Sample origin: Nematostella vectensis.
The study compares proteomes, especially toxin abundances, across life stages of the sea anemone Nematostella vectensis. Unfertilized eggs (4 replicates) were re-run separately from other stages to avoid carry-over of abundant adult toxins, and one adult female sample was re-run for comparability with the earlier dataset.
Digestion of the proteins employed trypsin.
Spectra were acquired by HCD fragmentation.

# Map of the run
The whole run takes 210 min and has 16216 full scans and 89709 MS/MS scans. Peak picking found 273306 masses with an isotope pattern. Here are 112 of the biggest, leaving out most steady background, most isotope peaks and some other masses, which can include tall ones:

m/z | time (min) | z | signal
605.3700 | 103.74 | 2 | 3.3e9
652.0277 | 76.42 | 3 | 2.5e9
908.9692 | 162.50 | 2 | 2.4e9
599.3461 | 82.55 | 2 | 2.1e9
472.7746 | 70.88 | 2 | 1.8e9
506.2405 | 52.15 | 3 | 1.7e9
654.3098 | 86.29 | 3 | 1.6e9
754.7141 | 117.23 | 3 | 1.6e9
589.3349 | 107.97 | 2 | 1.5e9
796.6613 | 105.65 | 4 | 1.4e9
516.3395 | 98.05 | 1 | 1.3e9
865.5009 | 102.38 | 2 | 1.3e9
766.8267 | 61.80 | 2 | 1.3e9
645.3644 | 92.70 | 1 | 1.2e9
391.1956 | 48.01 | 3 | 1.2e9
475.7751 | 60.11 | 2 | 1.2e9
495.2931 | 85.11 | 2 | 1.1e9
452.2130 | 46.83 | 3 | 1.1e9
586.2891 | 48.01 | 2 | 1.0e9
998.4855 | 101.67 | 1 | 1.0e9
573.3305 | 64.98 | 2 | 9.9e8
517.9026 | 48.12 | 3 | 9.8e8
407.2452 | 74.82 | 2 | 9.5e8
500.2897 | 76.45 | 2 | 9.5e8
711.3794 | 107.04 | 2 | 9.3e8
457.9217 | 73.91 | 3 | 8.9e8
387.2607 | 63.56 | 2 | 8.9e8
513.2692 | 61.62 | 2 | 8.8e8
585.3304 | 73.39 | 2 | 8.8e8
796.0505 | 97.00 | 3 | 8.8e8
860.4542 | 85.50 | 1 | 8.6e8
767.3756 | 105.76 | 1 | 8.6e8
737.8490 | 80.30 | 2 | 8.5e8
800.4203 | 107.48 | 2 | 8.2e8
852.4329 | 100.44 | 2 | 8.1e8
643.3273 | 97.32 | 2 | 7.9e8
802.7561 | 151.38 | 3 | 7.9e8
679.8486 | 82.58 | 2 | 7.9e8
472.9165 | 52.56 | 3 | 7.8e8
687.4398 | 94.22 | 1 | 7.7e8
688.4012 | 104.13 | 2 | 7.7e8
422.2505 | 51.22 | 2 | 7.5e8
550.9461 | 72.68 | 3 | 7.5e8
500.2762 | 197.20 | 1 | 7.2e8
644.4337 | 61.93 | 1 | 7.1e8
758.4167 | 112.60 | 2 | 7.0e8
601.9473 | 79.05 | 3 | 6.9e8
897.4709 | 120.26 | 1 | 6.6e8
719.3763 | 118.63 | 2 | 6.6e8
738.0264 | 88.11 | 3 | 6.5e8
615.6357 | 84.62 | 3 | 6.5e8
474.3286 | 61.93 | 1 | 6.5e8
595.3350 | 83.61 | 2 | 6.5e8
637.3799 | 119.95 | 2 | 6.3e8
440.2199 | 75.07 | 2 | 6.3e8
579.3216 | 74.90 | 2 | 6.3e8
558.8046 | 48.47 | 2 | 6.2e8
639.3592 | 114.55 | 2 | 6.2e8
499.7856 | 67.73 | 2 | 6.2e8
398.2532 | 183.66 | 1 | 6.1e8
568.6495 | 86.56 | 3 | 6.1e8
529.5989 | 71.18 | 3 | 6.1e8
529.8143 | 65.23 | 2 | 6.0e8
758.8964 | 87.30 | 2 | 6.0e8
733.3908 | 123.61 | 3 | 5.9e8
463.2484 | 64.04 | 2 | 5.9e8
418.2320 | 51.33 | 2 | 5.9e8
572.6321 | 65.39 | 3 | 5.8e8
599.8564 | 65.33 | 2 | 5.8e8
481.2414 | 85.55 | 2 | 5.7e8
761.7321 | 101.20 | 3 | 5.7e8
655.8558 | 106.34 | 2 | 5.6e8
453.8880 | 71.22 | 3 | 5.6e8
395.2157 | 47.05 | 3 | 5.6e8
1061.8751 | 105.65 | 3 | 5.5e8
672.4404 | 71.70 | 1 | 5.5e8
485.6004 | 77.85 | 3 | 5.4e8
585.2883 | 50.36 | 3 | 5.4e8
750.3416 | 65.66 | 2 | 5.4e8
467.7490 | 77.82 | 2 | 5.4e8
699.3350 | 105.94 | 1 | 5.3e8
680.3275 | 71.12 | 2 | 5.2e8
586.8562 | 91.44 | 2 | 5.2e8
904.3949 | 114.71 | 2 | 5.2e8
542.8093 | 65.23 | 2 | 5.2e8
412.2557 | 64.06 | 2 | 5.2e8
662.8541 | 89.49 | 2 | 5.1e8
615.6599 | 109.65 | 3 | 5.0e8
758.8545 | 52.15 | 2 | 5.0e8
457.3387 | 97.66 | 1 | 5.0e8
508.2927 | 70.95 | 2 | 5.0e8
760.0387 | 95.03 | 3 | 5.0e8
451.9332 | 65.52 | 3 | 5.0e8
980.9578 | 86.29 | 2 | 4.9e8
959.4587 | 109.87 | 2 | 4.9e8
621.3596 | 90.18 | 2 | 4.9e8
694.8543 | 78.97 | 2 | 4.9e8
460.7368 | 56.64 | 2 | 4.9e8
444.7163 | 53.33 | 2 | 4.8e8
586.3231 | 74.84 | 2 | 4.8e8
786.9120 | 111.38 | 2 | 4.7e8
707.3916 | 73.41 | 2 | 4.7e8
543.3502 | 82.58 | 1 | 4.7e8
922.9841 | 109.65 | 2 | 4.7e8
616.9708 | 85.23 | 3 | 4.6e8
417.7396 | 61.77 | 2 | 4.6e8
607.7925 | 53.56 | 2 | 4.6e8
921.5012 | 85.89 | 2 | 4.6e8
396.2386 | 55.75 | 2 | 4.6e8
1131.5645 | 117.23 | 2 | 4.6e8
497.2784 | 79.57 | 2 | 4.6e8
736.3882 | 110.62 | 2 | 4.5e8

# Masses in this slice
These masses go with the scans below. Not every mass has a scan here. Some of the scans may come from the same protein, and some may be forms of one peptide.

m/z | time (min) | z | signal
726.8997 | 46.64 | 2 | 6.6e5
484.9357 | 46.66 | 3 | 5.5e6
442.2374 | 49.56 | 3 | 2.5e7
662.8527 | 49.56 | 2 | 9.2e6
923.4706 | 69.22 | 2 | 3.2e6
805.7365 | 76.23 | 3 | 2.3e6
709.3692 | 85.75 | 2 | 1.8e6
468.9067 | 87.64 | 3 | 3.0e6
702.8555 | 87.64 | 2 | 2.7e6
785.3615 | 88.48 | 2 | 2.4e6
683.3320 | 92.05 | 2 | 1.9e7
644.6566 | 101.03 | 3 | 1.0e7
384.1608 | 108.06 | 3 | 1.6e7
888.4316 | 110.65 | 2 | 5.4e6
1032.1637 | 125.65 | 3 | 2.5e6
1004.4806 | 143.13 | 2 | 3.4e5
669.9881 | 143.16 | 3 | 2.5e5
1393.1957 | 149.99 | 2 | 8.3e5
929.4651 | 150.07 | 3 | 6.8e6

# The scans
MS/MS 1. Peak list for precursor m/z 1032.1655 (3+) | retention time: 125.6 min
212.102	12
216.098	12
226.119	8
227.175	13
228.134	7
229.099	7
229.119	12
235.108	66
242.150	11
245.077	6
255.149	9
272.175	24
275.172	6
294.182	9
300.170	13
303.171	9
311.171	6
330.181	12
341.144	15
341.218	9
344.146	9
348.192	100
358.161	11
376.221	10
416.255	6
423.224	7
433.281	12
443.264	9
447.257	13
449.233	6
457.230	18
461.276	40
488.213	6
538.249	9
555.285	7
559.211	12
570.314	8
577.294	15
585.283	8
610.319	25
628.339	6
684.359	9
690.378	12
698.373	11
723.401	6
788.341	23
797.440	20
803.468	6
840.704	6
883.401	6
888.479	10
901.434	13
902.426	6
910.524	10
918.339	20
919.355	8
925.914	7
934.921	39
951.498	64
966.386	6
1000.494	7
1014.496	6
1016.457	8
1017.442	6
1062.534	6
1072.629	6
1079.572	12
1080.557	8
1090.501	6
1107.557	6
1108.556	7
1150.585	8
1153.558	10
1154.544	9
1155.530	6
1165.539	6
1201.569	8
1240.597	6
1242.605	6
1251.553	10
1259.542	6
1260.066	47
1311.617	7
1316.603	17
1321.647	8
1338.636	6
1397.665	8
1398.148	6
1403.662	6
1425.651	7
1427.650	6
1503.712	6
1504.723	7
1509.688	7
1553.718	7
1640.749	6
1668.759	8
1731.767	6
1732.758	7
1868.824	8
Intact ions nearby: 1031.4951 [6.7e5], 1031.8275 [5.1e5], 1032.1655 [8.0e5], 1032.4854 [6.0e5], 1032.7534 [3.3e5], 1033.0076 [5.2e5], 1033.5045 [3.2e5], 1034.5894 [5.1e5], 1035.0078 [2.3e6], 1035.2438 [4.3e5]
Matched peaks: y(2) +QK (275.172), y(3) +T (376.221), y(4) +A (447.257), y(5) +Y (610.319), y(6) +I (723.401), y(8) +PM (951.498), y(10) +AQ (1150.585), y(12) +DC[Carbamidomethyl] (1425.651), y(15) +GGT (1640.749), y(17) +PM (1868.824), y(17)^2 (934.921), b(2) +LD (229.119), b(3) +E (358.161), b(4) +V (457.230), b(5) +I (570.314), b(6) +Q (698.373), b(7) +V (797.440), b(8) +I (910.524), y(9)-NH3 (1062.534), y(17)-H2O^2 (925.914), internal GGT (216.098), internal VIQ (341.218), internal DEV (344.146), internal IYA (348.192)
Rank 1: LDEVIQVIQ[Deamidated]SVPMGGTDC[Carbamidomethyl]AQPMIYATQK with an M+1 precursor
Assignment confidence: 0.65
Also possible: LDEVIQVIQSVPMGGTDC[Carbamidomethyl]AQPMIYATQK with an M+2 precursor [0.25]
A deamidated peptide is hard to tell from a heavier isotope of the unmodified one.
Source protein: RNA-binding protein RO60 (NEMVEDRAFT_v1g199545, A7RN19)

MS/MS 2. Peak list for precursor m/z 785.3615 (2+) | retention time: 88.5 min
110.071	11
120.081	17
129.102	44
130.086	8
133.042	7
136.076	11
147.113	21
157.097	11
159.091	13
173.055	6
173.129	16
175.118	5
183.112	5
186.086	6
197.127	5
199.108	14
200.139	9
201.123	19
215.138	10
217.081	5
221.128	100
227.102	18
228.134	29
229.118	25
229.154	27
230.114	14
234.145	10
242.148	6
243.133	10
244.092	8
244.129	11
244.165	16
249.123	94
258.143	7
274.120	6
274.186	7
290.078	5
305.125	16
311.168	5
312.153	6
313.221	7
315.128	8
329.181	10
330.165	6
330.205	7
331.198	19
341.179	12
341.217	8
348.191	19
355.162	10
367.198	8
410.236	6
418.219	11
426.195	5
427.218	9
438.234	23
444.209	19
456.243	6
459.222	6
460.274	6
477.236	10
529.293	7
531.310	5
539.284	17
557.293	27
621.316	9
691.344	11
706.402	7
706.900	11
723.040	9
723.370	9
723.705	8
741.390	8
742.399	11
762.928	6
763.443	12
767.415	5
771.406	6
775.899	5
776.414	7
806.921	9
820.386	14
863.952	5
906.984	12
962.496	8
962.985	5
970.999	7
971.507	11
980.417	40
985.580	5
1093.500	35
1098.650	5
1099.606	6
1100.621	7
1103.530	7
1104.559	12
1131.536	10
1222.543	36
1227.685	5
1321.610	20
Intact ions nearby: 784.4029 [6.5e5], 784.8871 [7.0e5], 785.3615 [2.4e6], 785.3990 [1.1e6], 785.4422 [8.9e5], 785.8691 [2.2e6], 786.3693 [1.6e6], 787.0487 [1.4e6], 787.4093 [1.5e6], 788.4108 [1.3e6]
Matched peaks: y(1) +K (147.113), y(2) +P (244.165), y(3) +S (331.198), y(5) +LS (531.310), y(6) +C[Carbamidomethyl] (691.344), y(7) +E (820.386), y(8) +C[Carbamidomethyl] (980.417), y(9) +L (1093.500), y(10) +E (1222.543), y(11) +V (1321.610), b(2) +TF (249.123), b(3) +V (348.191), b(4) +E (477.236), y(1)-H2O (129.102), y(1)-NH3 (130.086), b(4)-H2O (459.222), a(2) (221.128), Imm-F (120.081), Imm-C(cam) (133.042)
Rank 1: TFVELC[Carbamidomethyl]EC[Carbamidomethyl]LSSPK
Assignment confidence: 0.90
Source protein: RNA-binding protein RO60 (NEMVEDRAFT_v1g199545, A7RN19)

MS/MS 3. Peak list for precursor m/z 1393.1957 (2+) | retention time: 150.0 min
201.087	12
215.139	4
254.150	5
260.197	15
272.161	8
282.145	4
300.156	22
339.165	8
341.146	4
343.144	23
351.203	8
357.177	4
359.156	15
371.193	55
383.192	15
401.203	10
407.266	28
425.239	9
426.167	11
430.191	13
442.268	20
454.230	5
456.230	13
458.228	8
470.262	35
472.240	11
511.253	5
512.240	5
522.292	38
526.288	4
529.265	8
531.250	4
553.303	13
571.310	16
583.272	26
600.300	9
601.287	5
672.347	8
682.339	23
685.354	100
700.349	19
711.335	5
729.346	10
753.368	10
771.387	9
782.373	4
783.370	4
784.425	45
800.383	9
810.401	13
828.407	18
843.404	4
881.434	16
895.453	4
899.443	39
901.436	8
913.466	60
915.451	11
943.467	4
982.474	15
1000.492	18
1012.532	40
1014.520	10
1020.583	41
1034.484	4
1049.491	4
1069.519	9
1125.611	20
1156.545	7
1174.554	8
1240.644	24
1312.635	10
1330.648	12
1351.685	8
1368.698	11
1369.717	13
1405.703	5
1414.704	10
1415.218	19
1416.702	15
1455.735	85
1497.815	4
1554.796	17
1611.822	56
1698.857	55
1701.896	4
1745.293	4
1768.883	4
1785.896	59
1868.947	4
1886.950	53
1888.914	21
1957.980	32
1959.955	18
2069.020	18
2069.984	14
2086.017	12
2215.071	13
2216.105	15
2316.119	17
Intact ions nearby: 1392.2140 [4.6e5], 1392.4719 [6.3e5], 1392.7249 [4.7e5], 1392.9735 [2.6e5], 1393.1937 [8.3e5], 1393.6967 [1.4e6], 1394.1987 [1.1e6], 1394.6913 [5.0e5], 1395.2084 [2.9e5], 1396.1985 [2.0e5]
Matched peaks: y(2) +LK (260.197), y(3) +F (407.266), y(4) +D (522.292), y(5) +Y (685.354), y(6) +V (784.425), y(7) +E (913.466), y(8) +V (1012.532), y(9) +I (1125.611), y(10) +D (1240.644), y(11) +Q (1368.698), y(12) +S (1455.735), y(13) +V (1554.796), y(14) +G (1611.822), y(15) +S (1698.857), y(16) +S (1785.896), y(17) +T (1886.950), y(18) +A (1957.980), y(19) +Q (2086.017), y(20) +E (2215.071), y(21) +T (2316.119), b(3) +GLE (300.156), b(4) +A (371.193), b(5) +V (470.262), b(6) +T (571.310), b(7) +E (700.349), b(8) +Q (828.407), b(9) +A (899.443), b(10) +T (1000.492), b(12) +SS (1174.554), b(14) +GV (1330.648), y(7)-H2O (895.453), y(11)-NH3 (1351.685), y(16)-NH3 (1768.883), y(17)-H2O (1868.947), y(19)-NH3 (2069.020), b(3)-H2O (282.145), b(6)-H2O (553.303), b(7)-H2O (682.339), b(8)-H2O (810.401), b(9)-H2O (881.434), b(10)-H2O (982.474), b(11)-H2O (1069.519), b(12)-H2O (1156.545), b(14)-H2O (1312.635), a(3) (272.161), a(5) (442.268), internal EA (201.087), internal TEQ-H2O (341.146), internal QDI (357.177), internal TEQ (359.156), internal EAVT (401.203), internal YDF (426.167), internal TEQA (430.191)
Rank 1: GLEAVTEQATSSGVSQDIVEVYDFLK
Assignment confidence: 0.99
Source protein: RNA-binding protein RO60 (NEMVEDRAFT_v1g199545, A7RN19)

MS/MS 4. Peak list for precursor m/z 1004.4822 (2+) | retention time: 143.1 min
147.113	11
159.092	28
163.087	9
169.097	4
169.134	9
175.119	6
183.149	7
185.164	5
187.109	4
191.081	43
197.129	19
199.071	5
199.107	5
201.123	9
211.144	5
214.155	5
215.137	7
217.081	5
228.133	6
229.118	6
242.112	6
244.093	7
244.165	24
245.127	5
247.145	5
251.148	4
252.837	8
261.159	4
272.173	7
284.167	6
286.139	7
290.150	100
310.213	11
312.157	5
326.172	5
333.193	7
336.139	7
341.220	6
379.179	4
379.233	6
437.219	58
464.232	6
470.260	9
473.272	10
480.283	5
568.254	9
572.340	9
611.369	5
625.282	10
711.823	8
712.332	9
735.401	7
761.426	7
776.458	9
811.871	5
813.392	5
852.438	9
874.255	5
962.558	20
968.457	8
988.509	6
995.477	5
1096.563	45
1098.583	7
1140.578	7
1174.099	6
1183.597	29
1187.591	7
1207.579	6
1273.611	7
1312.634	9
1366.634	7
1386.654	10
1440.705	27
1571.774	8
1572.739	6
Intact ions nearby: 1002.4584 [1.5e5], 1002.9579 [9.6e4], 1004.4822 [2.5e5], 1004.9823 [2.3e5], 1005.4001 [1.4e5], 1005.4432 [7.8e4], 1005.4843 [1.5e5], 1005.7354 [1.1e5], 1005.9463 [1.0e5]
Matched peaks: y(1) +K (147.113), y(2) +P (244.165), y(4) +TQ (473.272), y(5) +V (572.340), y(6) +Y (735.401), y(9) +PTY (1096.563), y(10) +S (1183.597), y(11) +E (1312.634), y(13) +GA (1440.705), b(1) +[Carbamyl]-F (191.081), b(2) +V (290.150), b(3) +F (437.219), b(4) +M (568.254), b(5) +G (625.282), a(1) (163.087), p-H2O^2 (995.477), internal ES-H2O (199.071), internal PT (199.107), internal VT (201.123), internal ES (217.081), internal VF (247.145), internal SPT (286.139), internal FMG (336.139)
Rank 1: [Carbamyl]-FVFMGAESPTYYVTQPK
Assignment confidence: 0.90
Source protein: RNA-binding protein RO60 (NEMVEDRAFT_v1g199545, A7RN19)

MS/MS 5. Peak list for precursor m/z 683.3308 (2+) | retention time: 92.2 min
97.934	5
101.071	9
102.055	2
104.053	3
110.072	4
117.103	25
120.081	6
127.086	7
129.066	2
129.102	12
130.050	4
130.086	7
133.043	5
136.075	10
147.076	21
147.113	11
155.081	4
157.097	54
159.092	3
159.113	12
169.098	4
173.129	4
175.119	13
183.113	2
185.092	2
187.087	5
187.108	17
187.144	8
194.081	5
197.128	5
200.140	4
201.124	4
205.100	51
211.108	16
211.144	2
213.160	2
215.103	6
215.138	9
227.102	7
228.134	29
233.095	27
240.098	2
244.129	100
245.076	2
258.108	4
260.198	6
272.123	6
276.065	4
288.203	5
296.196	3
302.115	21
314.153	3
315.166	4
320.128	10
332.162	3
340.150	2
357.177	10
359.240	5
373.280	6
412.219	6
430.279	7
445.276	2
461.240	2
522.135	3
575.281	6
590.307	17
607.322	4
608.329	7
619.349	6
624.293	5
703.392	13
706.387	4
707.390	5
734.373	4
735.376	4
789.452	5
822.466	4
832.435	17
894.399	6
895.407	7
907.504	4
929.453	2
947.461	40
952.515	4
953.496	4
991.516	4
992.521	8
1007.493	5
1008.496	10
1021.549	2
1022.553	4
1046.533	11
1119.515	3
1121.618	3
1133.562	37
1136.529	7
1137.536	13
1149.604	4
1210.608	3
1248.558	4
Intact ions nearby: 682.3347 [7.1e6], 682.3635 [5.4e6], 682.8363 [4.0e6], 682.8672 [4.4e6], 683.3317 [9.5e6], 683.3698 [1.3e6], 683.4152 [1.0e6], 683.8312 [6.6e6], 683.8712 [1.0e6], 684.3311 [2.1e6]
Matched peaks: y(1) +R (175.119), y(2) +I (288.203), y(3) +A (359.240), y(4) +A (430.279), y(5) +C[Carbamidomethyl] (590.307), y(6) +L (703.392), y(7) +E (832.435), y(8) +D (947.461), y(9) +V (1046.533), y(10) +S (1133.562), b(2) +TM (233.095), b(3) +S (320.128), y(8)-H2O (929.453), y(11)-NH3^2 (624.293), b(3)-H2O (302.115), a(2) (205.100), Imm-E (102.055), Imm-M (104.053), Imm-C(cam) (133.043)
Rank 1: TMSVDELC[Carbamidomethyl]AAIR
Assignment confidence: 0.99
Source protein: RNA-binding protein RO60 (NEMVEDRAFT_v1g199545, A7RN19)

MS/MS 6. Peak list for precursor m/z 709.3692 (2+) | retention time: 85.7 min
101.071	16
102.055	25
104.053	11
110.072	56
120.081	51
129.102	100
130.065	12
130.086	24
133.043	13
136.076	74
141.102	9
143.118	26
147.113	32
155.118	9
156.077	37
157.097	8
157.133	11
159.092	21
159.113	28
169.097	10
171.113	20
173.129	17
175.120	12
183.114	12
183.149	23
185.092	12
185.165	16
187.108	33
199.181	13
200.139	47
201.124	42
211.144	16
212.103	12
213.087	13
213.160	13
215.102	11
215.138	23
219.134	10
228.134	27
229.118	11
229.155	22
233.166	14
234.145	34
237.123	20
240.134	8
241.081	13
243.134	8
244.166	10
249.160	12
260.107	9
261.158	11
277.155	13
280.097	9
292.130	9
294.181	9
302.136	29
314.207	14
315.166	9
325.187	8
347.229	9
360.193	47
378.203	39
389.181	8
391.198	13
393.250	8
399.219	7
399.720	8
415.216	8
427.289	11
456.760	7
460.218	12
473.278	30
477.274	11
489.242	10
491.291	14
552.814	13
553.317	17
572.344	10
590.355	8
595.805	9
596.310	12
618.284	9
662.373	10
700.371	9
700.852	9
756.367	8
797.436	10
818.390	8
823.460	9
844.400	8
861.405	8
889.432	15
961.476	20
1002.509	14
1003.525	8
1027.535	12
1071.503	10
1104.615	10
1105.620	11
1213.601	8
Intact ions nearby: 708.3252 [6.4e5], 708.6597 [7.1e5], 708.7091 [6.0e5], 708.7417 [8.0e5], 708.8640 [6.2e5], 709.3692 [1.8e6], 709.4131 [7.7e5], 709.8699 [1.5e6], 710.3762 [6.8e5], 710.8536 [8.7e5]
Matched peaks: y(1) +K (147.113), y(2) +S (234.145), y(3) +I (347.229), y(6) +SEV (662.373), y(8)^2 +HL (456.760), y(9) +D (1027.535), y(10)^2 +Y (595.805), b(2) +NL (228.134), b(3) +Y (391.198), b(6) +DHL (756.367), b(9) +SEV (1071.503), y(1)-H2O (129.102), y(1)-NH3 (130.086), a(2) (200.139), p-H2O^2 (700.371), p-NH3^2 (700.852), Imm-E (102.055), Imm-H (110.072), Imm-Y (136.076), y(10)^2 iso1 (596.310)
Rank 1: NLYDHLSEVISK
Assignment confidence: 0.99
Source protein: Uncharacterized protein (NEMVEDRAFT_v1g239375, A7RMI3)

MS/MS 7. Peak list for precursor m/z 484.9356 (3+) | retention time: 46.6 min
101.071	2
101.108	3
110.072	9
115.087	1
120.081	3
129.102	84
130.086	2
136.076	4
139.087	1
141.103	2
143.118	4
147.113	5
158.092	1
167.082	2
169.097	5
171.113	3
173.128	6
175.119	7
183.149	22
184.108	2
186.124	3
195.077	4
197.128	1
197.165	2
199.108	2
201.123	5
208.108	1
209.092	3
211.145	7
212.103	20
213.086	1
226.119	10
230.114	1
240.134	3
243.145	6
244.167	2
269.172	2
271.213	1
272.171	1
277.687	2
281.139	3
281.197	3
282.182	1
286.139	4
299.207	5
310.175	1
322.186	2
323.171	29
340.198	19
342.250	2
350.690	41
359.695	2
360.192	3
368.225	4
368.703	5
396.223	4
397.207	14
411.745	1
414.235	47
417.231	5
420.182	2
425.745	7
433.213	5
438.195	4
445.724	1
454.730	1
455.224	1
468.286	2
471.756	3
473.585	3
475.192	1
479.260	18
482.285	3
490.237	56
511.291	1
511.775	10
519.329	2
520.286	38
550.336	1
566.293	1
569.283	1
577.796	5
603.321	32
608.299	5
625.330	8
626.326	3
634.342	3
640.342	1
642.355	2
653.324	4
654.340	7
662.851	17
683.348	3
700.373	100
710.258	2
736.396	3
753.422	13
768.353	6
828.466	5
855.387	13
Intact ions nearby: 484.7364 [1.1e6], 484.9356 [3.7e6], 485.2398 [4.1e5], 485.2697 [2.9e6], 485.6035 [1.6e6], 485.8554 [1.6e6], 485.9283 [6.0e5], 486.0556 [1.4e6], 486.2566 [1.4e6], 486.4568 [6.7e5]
Matched peaks: y(1) +R (175.119), y(4) +SNG (433.213), y(5) +G (490.237), y(6) +L (603.321), y(7) +P (700.373), y(7)^2 (350.690), y(8) +K (828.466), y(9)^2 +N (471.756), y(10)^2 +P (520.286), y(11)^2 +D (577.796), y(12)^2 +L (634.342), y(13)^2 +G (662.851), b(2) +KG (186.124), b(3) +L (299.207), b(4) +D (414.235), b(5) +P (511.291), b(6) +N (625.330), b(7) +K (753.422), b(8)^2 +P (425.745), b(9)^2 +L (482.285), y(1)-NH3 (158.092), y(4)-H2O^2 (208.108), y(7)-NH3 (683.348), y(10)-NH3^2 (511.775), y(11)-NH3^2 (569.283), y(13)-NH3^2 (654.340), b(2)-NH3 (169.097), b(3)-H2O (281.197), b(3)-NH3 (282.182), b(3)-H2O^2 (141.103), b(4)-H2O (396.223), b(4)-NH3 (397.207), b(4)-NH3^2 (199.108), b(6)-NH3 (608.299), b(7)-NH3 (736.396), b(7)-NH3^2 (368.703), b(8)-NH3^2 (417.231), a(1) (101.108), a(3) (271.213), p-NH3^3 (479.260), internal GL-CO (143.118), internal GL (171.113), internal PL-CO (183.149), internal PN-CO (184.108), internal PL (211.145), internal PN (212.103), internal DP (213.086), internal NK (243.145), internal GLD (286.139), internal PNK (340.198), internal DPNK (455.224), internal PNKPL (550.336)
Rank 1: KGLDPNKPLGSNGR
Assignment confidence: 0.99
Source protein: Myotrophin (NEMVEDRAFT_v1g241764, A7RZH7)

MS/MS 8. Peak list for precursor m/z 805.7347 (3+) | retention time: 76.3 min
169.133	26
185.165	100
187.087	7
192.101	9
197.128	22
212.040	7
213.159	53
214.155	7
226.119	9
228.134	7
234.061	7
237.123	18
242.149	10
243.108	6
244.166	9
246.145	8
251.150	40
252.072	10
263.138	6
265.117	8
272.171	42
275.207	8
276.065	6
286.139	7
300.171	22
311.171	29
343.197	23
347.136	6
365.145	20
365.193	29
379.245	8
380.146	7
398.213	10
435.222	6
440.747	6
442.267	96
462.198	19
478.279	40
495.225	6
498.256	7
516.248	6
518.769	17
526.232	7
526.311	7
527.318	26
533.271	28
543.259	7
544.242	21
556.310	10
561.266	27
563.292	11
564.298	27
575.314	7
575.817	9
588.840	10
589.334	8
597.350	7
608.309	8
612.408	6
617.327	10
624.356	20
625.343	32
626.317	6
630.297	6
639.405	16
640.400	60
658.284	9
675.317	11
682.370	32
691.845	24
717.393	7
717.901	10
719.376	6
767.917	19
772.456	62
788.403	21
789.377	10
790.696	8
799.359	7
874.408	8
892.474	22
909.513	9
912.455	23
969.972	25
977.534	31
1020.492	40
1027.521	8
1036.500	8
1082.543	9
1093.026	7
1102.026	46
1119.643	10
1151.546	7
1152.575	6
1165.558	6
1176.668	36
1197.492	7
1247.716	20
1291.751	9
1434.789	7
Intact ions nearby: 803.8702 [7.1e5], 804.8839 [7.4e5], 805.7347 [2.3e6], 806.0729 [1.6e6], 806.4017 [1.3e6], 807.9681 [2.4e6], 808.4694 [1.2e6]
Matched peaks: y(2) +KK (275.207), y(7) (772.456), y(8) +H (909.513), y(10) +PI (1119.643), y(11) +G (1176.668), y(11)^2 (588.840), y(12) +A (1247.716), y(12)^2 (624.356), y(13)^2 +W (717.393), y(14)^2 +T (767.917), y(16)^2 +C[Carbamidomethyl]E (912.455), y(17)^2 +D (969.972), y(18)^2 +T (1020.492), y(19)^2 +Y (1102.026), y(20)^2 +V (1151.546), b(2) +IV (213.159), y(8)-NH3 (892.474), y(19)-H2O^2 (1093.026), a(2) (185.165), internal AGP (226.119), internal YTD (380.146), internal EALK (442.267), internal PSEAL (498.256), y(13)^2 iso1 (717.901)
Rank 1: IVYTDC[Carbamidomethyl]ETWAGPIHPSEALKK
Assignment confidence: 0.99
Source protein: RNA-binding protein RO60 (NEMVEDRAFT_v1g199545, A7RN19)

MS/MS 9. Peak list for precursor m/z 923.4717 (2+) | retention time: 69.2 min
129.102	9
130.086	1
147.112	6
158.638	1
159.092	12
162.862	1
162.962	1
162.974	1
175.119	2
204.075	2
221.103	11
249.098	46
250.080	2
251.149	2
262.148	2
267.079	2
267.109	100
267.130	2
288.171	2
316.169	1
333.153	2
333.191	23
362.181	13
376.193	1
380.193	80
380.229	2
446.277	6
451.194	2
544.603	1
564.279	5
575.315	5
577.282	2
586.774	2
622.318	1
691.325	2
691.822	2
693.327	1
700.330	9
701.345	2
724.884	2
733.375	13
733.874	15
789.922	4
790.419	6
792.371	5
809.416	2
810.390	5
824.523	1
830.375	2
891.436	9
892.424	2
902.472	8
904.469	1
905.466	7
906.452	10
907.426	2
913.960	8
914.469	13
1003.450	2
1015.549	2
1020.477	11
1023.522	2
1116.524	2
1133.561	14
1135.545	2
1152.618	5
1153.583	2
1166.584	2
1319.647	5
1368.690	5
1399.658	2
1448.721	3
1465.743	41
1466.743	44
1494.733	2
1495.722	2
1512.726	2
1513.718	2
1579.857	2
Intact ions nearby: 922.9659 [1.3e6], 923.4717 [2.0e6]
Matched peaks: y(1) +K (147.112), y(2) +W (333.191), y(3) +I (446.277), y(4) +E (575.315), y(7) +NNV (902.472), y(8) +L (1015.549), y(9) +H (1152.618), y(11) +SE (1368.690), y(12) +P (1465.743), y(12)^2 (733.375), y(13)^2 +I (789.922), b(2) +EH (267.109), b(3) +I (380.193), b(5) +PS (564.279), b(6) +E (693.327), b(7) +H (830.375), b(12) (1399.658), b(12)^2 (700.330), b(13) +I (1512.726), y(1)-H2O (129.102), y(1)-NH3 (130.086), y(2)-NH3 (316.169), y(12)-NH3 (1448.721), b(2)-H2O (249.098), b(3)-H2O (362.181), b(12)-H2O^2 (691.325), b(12)-NH3^2 (691.822), b(13)-H2O (1494.733), b(13)-NH3 (1495.722), p-H2O^2 (913.960), internal HI (251.149), internal PSEH (451.194), Imm-W (159.092), y(12)^2 iso1 (733.874), y(13)^2 iso1 (790.419), p-H2O^2 iso1 (914.469), y(12) iso1 (1466.743), b(13) iso1 (1513.718)
Rank 1: EHIPSEHLNNVEIWK with an M+1 precursor
Assignment confidence: 0.99
Source protein: RNA-binding protein RO60 (NEMVEDRAFT_v1g199545, A7RN19)

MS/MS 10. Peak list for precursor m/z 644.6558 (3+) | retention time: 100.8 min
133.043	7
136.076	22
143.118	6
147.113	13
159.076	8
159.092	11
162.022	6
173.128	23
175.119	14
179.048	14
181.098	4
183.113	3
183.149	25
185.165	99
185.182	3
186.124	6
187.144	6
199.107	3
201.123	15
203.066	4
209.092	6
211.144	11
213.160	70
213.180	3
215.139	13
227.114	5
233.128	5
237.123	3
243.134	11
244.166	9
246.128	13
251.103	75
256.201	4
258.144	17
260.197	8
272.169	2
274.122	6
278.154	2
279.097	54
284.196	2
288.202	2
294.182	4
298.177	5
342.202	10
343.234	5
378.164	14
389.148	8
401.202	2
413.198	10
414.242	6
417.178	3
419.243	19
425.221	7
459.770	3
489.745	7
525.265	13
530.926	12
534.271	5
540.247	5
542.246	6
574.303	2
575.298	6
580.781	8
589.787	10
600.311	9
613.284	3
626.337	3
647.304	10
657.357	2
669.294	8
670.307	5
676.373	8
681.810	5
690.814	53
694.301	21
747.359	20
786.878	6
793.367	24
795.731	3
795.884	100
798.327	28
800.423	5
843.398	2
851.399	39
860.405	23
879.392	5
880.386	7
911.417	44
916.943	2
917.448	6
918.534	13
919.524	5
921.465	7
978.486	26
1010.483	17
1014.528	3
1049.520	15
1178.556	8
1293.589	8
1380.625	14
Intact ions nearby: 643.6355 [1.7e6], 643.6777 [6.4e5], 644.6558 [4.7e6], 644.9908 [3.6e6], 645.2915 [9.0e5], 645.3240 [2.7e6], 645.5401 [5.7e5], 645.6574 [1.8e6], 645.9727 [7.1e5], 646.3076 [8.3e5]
Matched peaks: y(1) +R (175.119), y(2) +L (288.202), y(3) +M (419.243), y(4) +D (534.271), y(5) +C[Carbamidomethyl] (694.301), y(6) +V (793.367), y(7) +K (921.465), y(8) +G (978.486), y(8)^2 (489.745), y(9) +A (1049.520), y(9)^2 (525.265), y(10) +E (1178.556), y(10)^2 (589.787), y(11) +D (1293.589), y(11)^2 (647.304), y(12) +S (1380.625), y(12)^2 (690.814), y(13)^2 +L (747.359), y(14)^2 +P (795.884), y(14)^3 (530.926), y(15)^2 +E (860.405), y(16)^2 +L (916.943), b(2) +VL (213.160), b(3) +E (342.202), y(10)-H2O^2 (580.781), y(12)-H2O^2 (681.810), y(14)-H2O^2 (786.878), y(15)-H2O^2 (851.399), a(2) (185.165), internal LS-CO (173.128), internal LS-H2O (183.113), internal PL-CO (183.149), internal GK (186.124), internal LS (201.123), internal SD (203.066), internal PL (211.144), internal LE-CO (215.139), internal LE (243.134), internal PLS (298.177), internal PLSDE (542.246), internal PLSDEA (613.284), Imm-C(cam) (133.043)
Rank 1: VLEPLSDEAGKVC[Carbamidomethyl]DMLR
Assignment confidence: 0.99
Source protein: RNA-binding protein RO60 (NEMVEDRAFT_v1g199545, A7RN19)

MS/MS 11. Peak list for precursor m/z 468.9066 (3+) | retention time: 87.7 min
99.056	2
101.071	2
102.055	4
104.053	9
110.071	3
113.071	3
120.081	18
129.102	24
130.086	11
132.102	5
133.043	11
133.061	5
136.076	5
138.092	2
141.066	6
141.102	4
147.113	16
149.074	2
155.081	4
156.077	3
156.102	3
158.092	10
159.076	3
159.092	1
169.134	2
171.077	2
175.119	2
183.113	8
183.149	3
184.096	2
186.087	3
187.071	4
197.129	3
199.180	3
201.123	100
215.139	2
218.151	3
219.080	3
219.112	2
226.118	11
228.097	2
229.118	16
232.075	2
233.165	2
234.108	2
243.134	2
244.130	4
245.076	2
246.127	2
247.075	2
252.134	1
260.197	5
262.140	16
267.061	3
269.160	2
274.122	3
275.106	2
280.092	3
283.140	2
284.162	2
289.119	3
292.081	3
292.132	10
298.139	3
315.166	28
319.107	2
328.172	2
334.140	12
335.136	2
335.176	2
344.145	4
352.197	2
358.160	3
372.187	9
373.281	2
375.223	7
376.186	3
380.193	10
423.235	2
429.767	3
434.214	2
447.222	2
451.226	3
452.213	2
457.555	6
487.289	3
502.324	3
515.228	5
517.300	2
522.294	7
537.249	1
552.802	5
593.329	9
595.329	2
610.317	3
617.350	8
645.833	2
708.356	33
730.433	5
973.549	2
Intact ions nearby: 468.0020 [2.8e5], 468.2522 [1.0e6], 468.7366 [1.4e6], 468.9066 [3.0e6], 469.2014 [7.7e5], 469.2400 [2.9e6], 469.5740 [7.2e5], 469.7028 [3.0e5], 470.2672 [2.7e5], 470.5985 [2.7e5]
Matched peaks: y(1) +K (147.113), y(2) +L (260.197), y(3) +L (373.281), y(4) +E (502.324), y(5) +D (617.350), y(6) +I (730.433), y(7)^2 +K (429.767), y(8) +D (973.549), y(9)^2 +M (552.802), y(10)^2 +D (610.317), y(11)^2 +A (645.833), b(2) +NA (186.087), y(1)-H2O (129.102), y(1)-NH3 (130.086), a(2) (158.092), Imm-E (102.055), Imm-M (104.053)
Rank 1: NADMDKIDELLK
Assignment confidence: 0.90
Source protein: Myotrophin (NEMVEDRAFT_v1g241764, A7RZH7)

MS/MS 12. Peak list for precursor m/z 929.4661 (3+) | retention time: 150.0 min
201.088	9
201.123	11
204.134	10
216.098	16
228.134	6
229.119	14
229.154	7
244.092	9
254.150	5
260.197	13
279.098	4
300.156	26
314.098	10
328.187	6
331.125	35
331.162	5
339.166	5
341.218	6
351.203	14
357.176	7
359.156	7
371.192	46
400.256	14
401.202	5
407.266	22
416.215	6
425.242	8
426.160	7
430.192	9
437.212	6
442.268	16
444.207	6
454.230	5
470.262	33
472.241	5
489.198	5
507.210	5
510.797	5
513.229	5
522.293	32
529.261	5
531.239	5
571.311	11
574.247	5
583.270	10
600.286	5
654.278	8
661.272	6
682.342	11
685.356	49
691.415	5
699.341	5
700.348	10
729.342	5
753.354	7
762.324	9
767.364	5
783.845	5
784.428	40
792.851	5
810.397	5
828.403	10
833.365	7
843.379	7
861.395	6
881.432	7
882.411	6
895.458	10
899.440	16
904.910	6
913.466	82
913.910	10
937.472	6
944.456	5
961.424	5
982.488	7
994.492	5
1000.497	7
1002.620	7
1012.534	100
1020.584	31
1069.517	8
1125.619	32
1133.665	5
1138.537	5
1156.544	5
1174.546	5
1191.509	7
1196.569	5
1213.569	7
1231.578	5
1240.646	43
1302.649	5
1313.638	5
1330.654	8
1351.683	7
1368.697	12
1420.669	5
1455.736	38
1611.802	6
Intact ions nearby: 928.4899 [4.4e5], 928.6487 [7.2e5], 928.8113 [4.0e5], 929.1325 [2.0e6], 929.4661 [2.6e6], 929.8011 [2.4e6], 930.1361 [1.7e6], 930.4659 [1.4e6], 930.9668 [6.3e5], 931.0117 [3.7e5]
Matched peaks: y(2) +LK (260.197), y(3) +F (407.266), y(3)^2 (204.134), y(4) +D (522.293), y(5) +Y (685.356), y(6) +V (784.428), y(7) +E (913.466), y(8) +V (1012.534), y(9) +I (1125.619), y(10) +D (1240.646), y(11) +Q (1368.697), y(12) +S (1455.736), y(14) +GV (1611.802), b(3) +GLE (300.156), b(4) +A (371.192), b(5) +V (470.262), b(6) +T (571.311), b(7) +E (700.348), b(8) +Q (828.403), b(9) +A (899.440), b(10) +T (1000.497), b(12) +SS (1174.546), b(13) +G (1231.578), b(14) +V (1330.654), y(7)-H2O (895.458), y(11)-NH3 (1351.683), b(7)-H2O (682.342), b(8)-H2O (810.397), b(9)-H2O (881.432), b(9)-NH3 (882.411), b(10)-H2O (982.488), b(11)-H2O (1069.517), b(12)-H2O (1156.544), b(13)-H2O (1213.569), b(14)-NH3 (1313.638), a(5) (442.268), a(14) (1302.649), internal EA (201.088), internal VT (201.123), internal SQ (216.098), internal DI (229.119), internal QD (244.092), internal YD (279.098), internal DIV (328.187), internal SQD (331.125), internal SSGV (331.162), internal QDI (357.176), internal TEQ (359.156), internal EAVT (401.202), internal TEQA (430.192), internal SQDI (444.207), internal EVYD (507.210)
Rank 1: GLEAVTEQATSSGVSQDIVEVYDFLK with an M+1 precursor
Assignment confidence: 0.99
Source protein: RNA-binding protein RO60 (NEMVEDRAFT_v1g199545, A7RN19)

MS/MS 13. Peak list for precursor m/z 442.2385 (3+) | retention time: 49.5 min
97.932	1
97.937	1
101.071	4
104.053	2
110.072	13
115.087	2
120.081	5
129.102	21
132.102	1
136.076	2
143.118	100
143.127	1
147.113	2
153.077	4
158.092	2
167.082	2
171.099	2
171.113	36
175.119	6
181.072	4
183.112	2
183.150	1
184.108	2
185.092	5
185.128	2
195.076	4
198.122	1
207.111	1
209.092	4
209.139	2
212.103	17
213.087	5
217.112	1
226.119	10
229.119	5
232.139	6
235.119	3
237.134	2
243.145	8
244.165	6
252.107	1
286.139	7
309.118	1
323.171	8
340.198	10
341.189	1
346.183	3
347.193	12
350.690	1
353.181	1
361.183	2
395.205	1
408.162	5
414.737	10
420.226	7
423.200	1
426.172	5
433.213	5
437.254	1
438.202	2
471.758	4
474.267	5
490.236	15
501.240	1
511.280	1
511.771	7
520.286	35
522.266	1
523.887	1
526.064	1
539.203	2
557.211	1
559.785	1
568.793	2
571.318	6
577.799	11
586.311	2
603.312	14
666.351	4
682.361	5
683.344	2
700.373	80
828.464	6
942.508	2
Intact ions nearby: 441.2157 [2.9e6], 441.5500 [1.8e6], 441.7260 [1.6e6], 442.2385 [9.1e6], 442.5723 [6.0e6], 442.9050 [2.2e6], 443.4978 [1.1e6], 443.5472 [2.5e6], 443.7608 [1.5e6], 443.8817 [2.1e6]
Relative to scan 7, the neutral mass is about 128.09 Da lighter. Recurring here: scan 7's y(4), y(5), y(7), y(7)^2, y(8), y(9)^2, y(10)^2 and y(11)^2. Shifted by that mass: scan 7's b(3) to 171.113 (b(2) here), b(4) to 286.139 (b(3) here).
Matched peaks: y(1) +R (175.119), y(2) +G (232.139), y(3) +N (346.183), y(4) +S (433.213), y(4)^2 (217.112), y(5) +G (490.236), y(7) +PL (700.373), y(7)^2 (350.690), y(8) +K (828.464), y(8)^2 (414.737), y(9) +N (942.508), y(9)^2 (471.758), y(10)^2 +P (520.286), y(10)^3 (347.193), y(11)^2 +D (577.799), b(2) +GL (171.113), b(3) +D (286.139), y(1)-NH3 (158.092), y(7)-H2O (682.361), y(7)-NH3 (683.344), y(10)-H2O^2 (511.280), y(10)-NH3^2 (511.771), y(11)-H2O^2 (568.793), b(7)-NH3^2 (353.181), a(2) (143.118), internal PN-CO (184.108), internal DP-CO (185.092), internal PN (212.103), internal DP (213.087), internal LD (229.119), internal NK (243.145), internal PNK (340.198), internal PNKP (437.254)
Rank 1: GLDPNKPLGSNGR
Assignment confidence: 0.99
Source protein: Myotrophin (NEMVEDRAFT_v1g241764, A7RZH7)

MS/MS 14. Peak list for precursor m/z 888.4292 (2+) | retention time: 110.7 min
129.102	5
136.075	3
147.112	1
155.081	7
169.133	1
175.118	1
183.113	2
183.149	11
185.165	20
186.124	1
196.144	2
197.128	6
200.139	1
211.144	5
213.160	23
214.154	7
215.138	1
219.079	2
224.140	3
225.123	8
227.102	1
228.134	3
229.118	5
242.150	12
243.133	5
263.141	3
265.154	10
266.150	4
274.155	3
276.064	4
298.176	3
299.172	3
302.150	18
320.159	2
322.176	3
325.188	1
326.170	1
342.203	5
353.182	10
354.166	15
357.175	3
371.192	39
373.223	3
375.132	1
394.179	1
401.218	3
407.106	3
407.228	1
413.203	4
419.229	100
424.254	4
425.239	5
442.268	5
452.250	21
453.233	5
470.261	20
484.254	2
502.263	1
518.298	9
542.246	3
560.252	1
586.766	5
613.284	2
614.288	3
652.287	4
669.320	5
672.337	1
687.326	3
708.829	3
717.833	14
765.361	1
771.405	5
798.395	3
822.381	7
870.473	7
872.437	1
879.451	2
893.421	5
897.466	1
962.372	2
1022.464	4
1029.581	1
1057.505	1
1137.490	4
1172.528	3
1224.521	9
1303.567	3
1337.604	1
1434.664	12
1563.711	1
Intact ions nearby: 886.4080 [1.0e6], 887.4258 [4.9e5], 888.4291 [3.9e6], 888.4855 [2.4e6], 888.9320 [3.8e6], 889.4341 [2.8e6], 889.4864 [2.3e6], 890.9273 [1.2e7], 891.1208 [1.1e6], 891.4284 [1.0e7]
Relative to scan 10, this peptide measures about 156.10 Da lighter. The peaks in common include scan 10's b(2) and b(3). Moved by the same mass: that scan's y(3) to 263.141 (y(2) here), y(7) to 765.361 (y(6) here), y(8) to 822.381 (y(7) here), y(9) to 893.421 (y(8) here), y(10) to 1022.464 (y(9) here).
Matched peaks: y(2) +ML (263.141), y(6) (765.361), y(7) +G (822.381), y(8) +A (893.421), y(9) +E (1022.464), y(10) +D (1137.490), y(11) +S (1224.521), y(12) +L (1337.604), y(13) +P (1434.664), y(13)^2 (717.833), y(14) +E (1563.711), b(2) +VL (213.160), b(3) +E (342.203), y(13)-H2O^2 (708.829), a(2) (185.165), internal PLS (298.176), internal VC[Carbamidomethyl]D (375.132), internal C[Carbamidomethyl]DM (407.106), internal PLSD (413.203), internal PLSDE (542.246), internal PLSDEA (613.284)
Rank 1: VLEPLSDEAGKVC[Carbamidomethyl]DML
Assignment confidence: 0.99
Source protein: RNA-binding protein RO60 (NEMVEDRAFT_v1g199545, A7RN19)

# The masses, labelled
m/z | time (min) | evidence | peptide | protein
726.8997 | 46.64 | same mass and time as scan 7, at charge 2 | KGLDPNKPLGSNGR | Myotrophin (A7RZH7)
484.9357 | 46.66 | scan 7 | KGLDPNKPLGSNGR | Myotrophin (A7RZH7)
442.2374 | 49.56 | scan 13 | GLDPNKPLGSNGR | Myotrophin (A7RZH7)
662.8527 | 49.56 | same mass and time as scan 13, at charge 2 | GLDPNKPLGSNGR | Myotrophin (A7RZH7)
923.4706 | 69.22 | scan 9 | EHIPSEHLNNVEIWK with an M+1 precursor | RNA-binding protein RO60 (A7RN19)
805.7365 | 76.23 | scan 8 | IVYTDC[Carbamidomethyl]ETWAGPIHPSEALKK | RNA-binding protein RO60 (A7RN19)
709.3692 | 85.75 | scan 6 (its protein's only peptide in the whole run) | NLYDHLSEVISK | Uncharacterized protein (A7RMI3) (rests on one peptide)
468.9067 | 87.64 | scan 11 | NADMDKIDELLK | Myotrophin (A7RZH7)
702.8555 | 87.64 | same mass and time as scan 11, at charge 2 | NADMDKIDELLK | Myotrophin (A7RZH7)
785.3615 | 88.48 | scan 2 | TFVELC[Carbamidomethyl]EC[Carbamidomethyl]LSSPK | RNA-binding protein RO60 (A7RN19)
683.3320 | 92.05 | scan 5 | TMSVDELC[Carbamidomethyl]AAIR | RNA-binding protein RO60 (A7RN19)
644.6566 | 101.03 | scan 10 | VLEPLSDEAGKVC[Carbamidomethyl]DMLR | RNA-binding protein RO60 (A7RN19)
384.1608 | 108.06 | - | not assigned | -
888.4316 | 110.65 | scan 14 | VLEPLSDEAGKVC[Carbamidomethyl]DML | RNA-binding protein RO60 (A7RN19)
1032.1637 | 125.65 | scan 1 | LDEVIQVIQ[Deamidated]SVPMGGTDC[Carbamidomethyl]AQPMIYATQK with an M+1 precursor (uncertain) | RNA-binding protein RO60 (A7RN19)
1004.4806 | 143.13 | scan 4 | [Carbamyl]-FVFMGAESPTYYVTQPK | RNA-binding protein RO60 (A7RN19)
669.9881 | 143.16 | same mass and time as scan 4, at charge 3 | [Carbamyl]-FVFMGAESPTYYVTQPK | RNA-binding protein RO60 (A7RN19)
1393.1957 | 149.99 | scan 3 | GLEAVTEQATSSGVSQDIVEVYDFLK | RNA-binding protein RO60 (A7RN19)
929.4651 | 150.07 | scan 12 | GLEAVTEQATSSGVSQDIVEVYDFLK with an M+1 precursor | RNA-binding protein RO60 (A7RN19)

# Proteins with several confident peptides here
- Scans 1, 2, 3, 4, 5, 8, 9, 10, 12 and 14: 9 peptides of RNA-binding protein RO60 (NEMVEDRAFT_v1g199545, A7RN19). These scans cover residues 37-53, 128-140, 204-229, 236-247, 254-268, 291-307, 430-457 and 465-485 of its 538 residues.
- Scans 7, 11 and 13: 3 peptides of Myotrophin (NEMVEDRAFT_v1g241764, A7RZH7). These scans cover residues 11-36 of its 123 residues.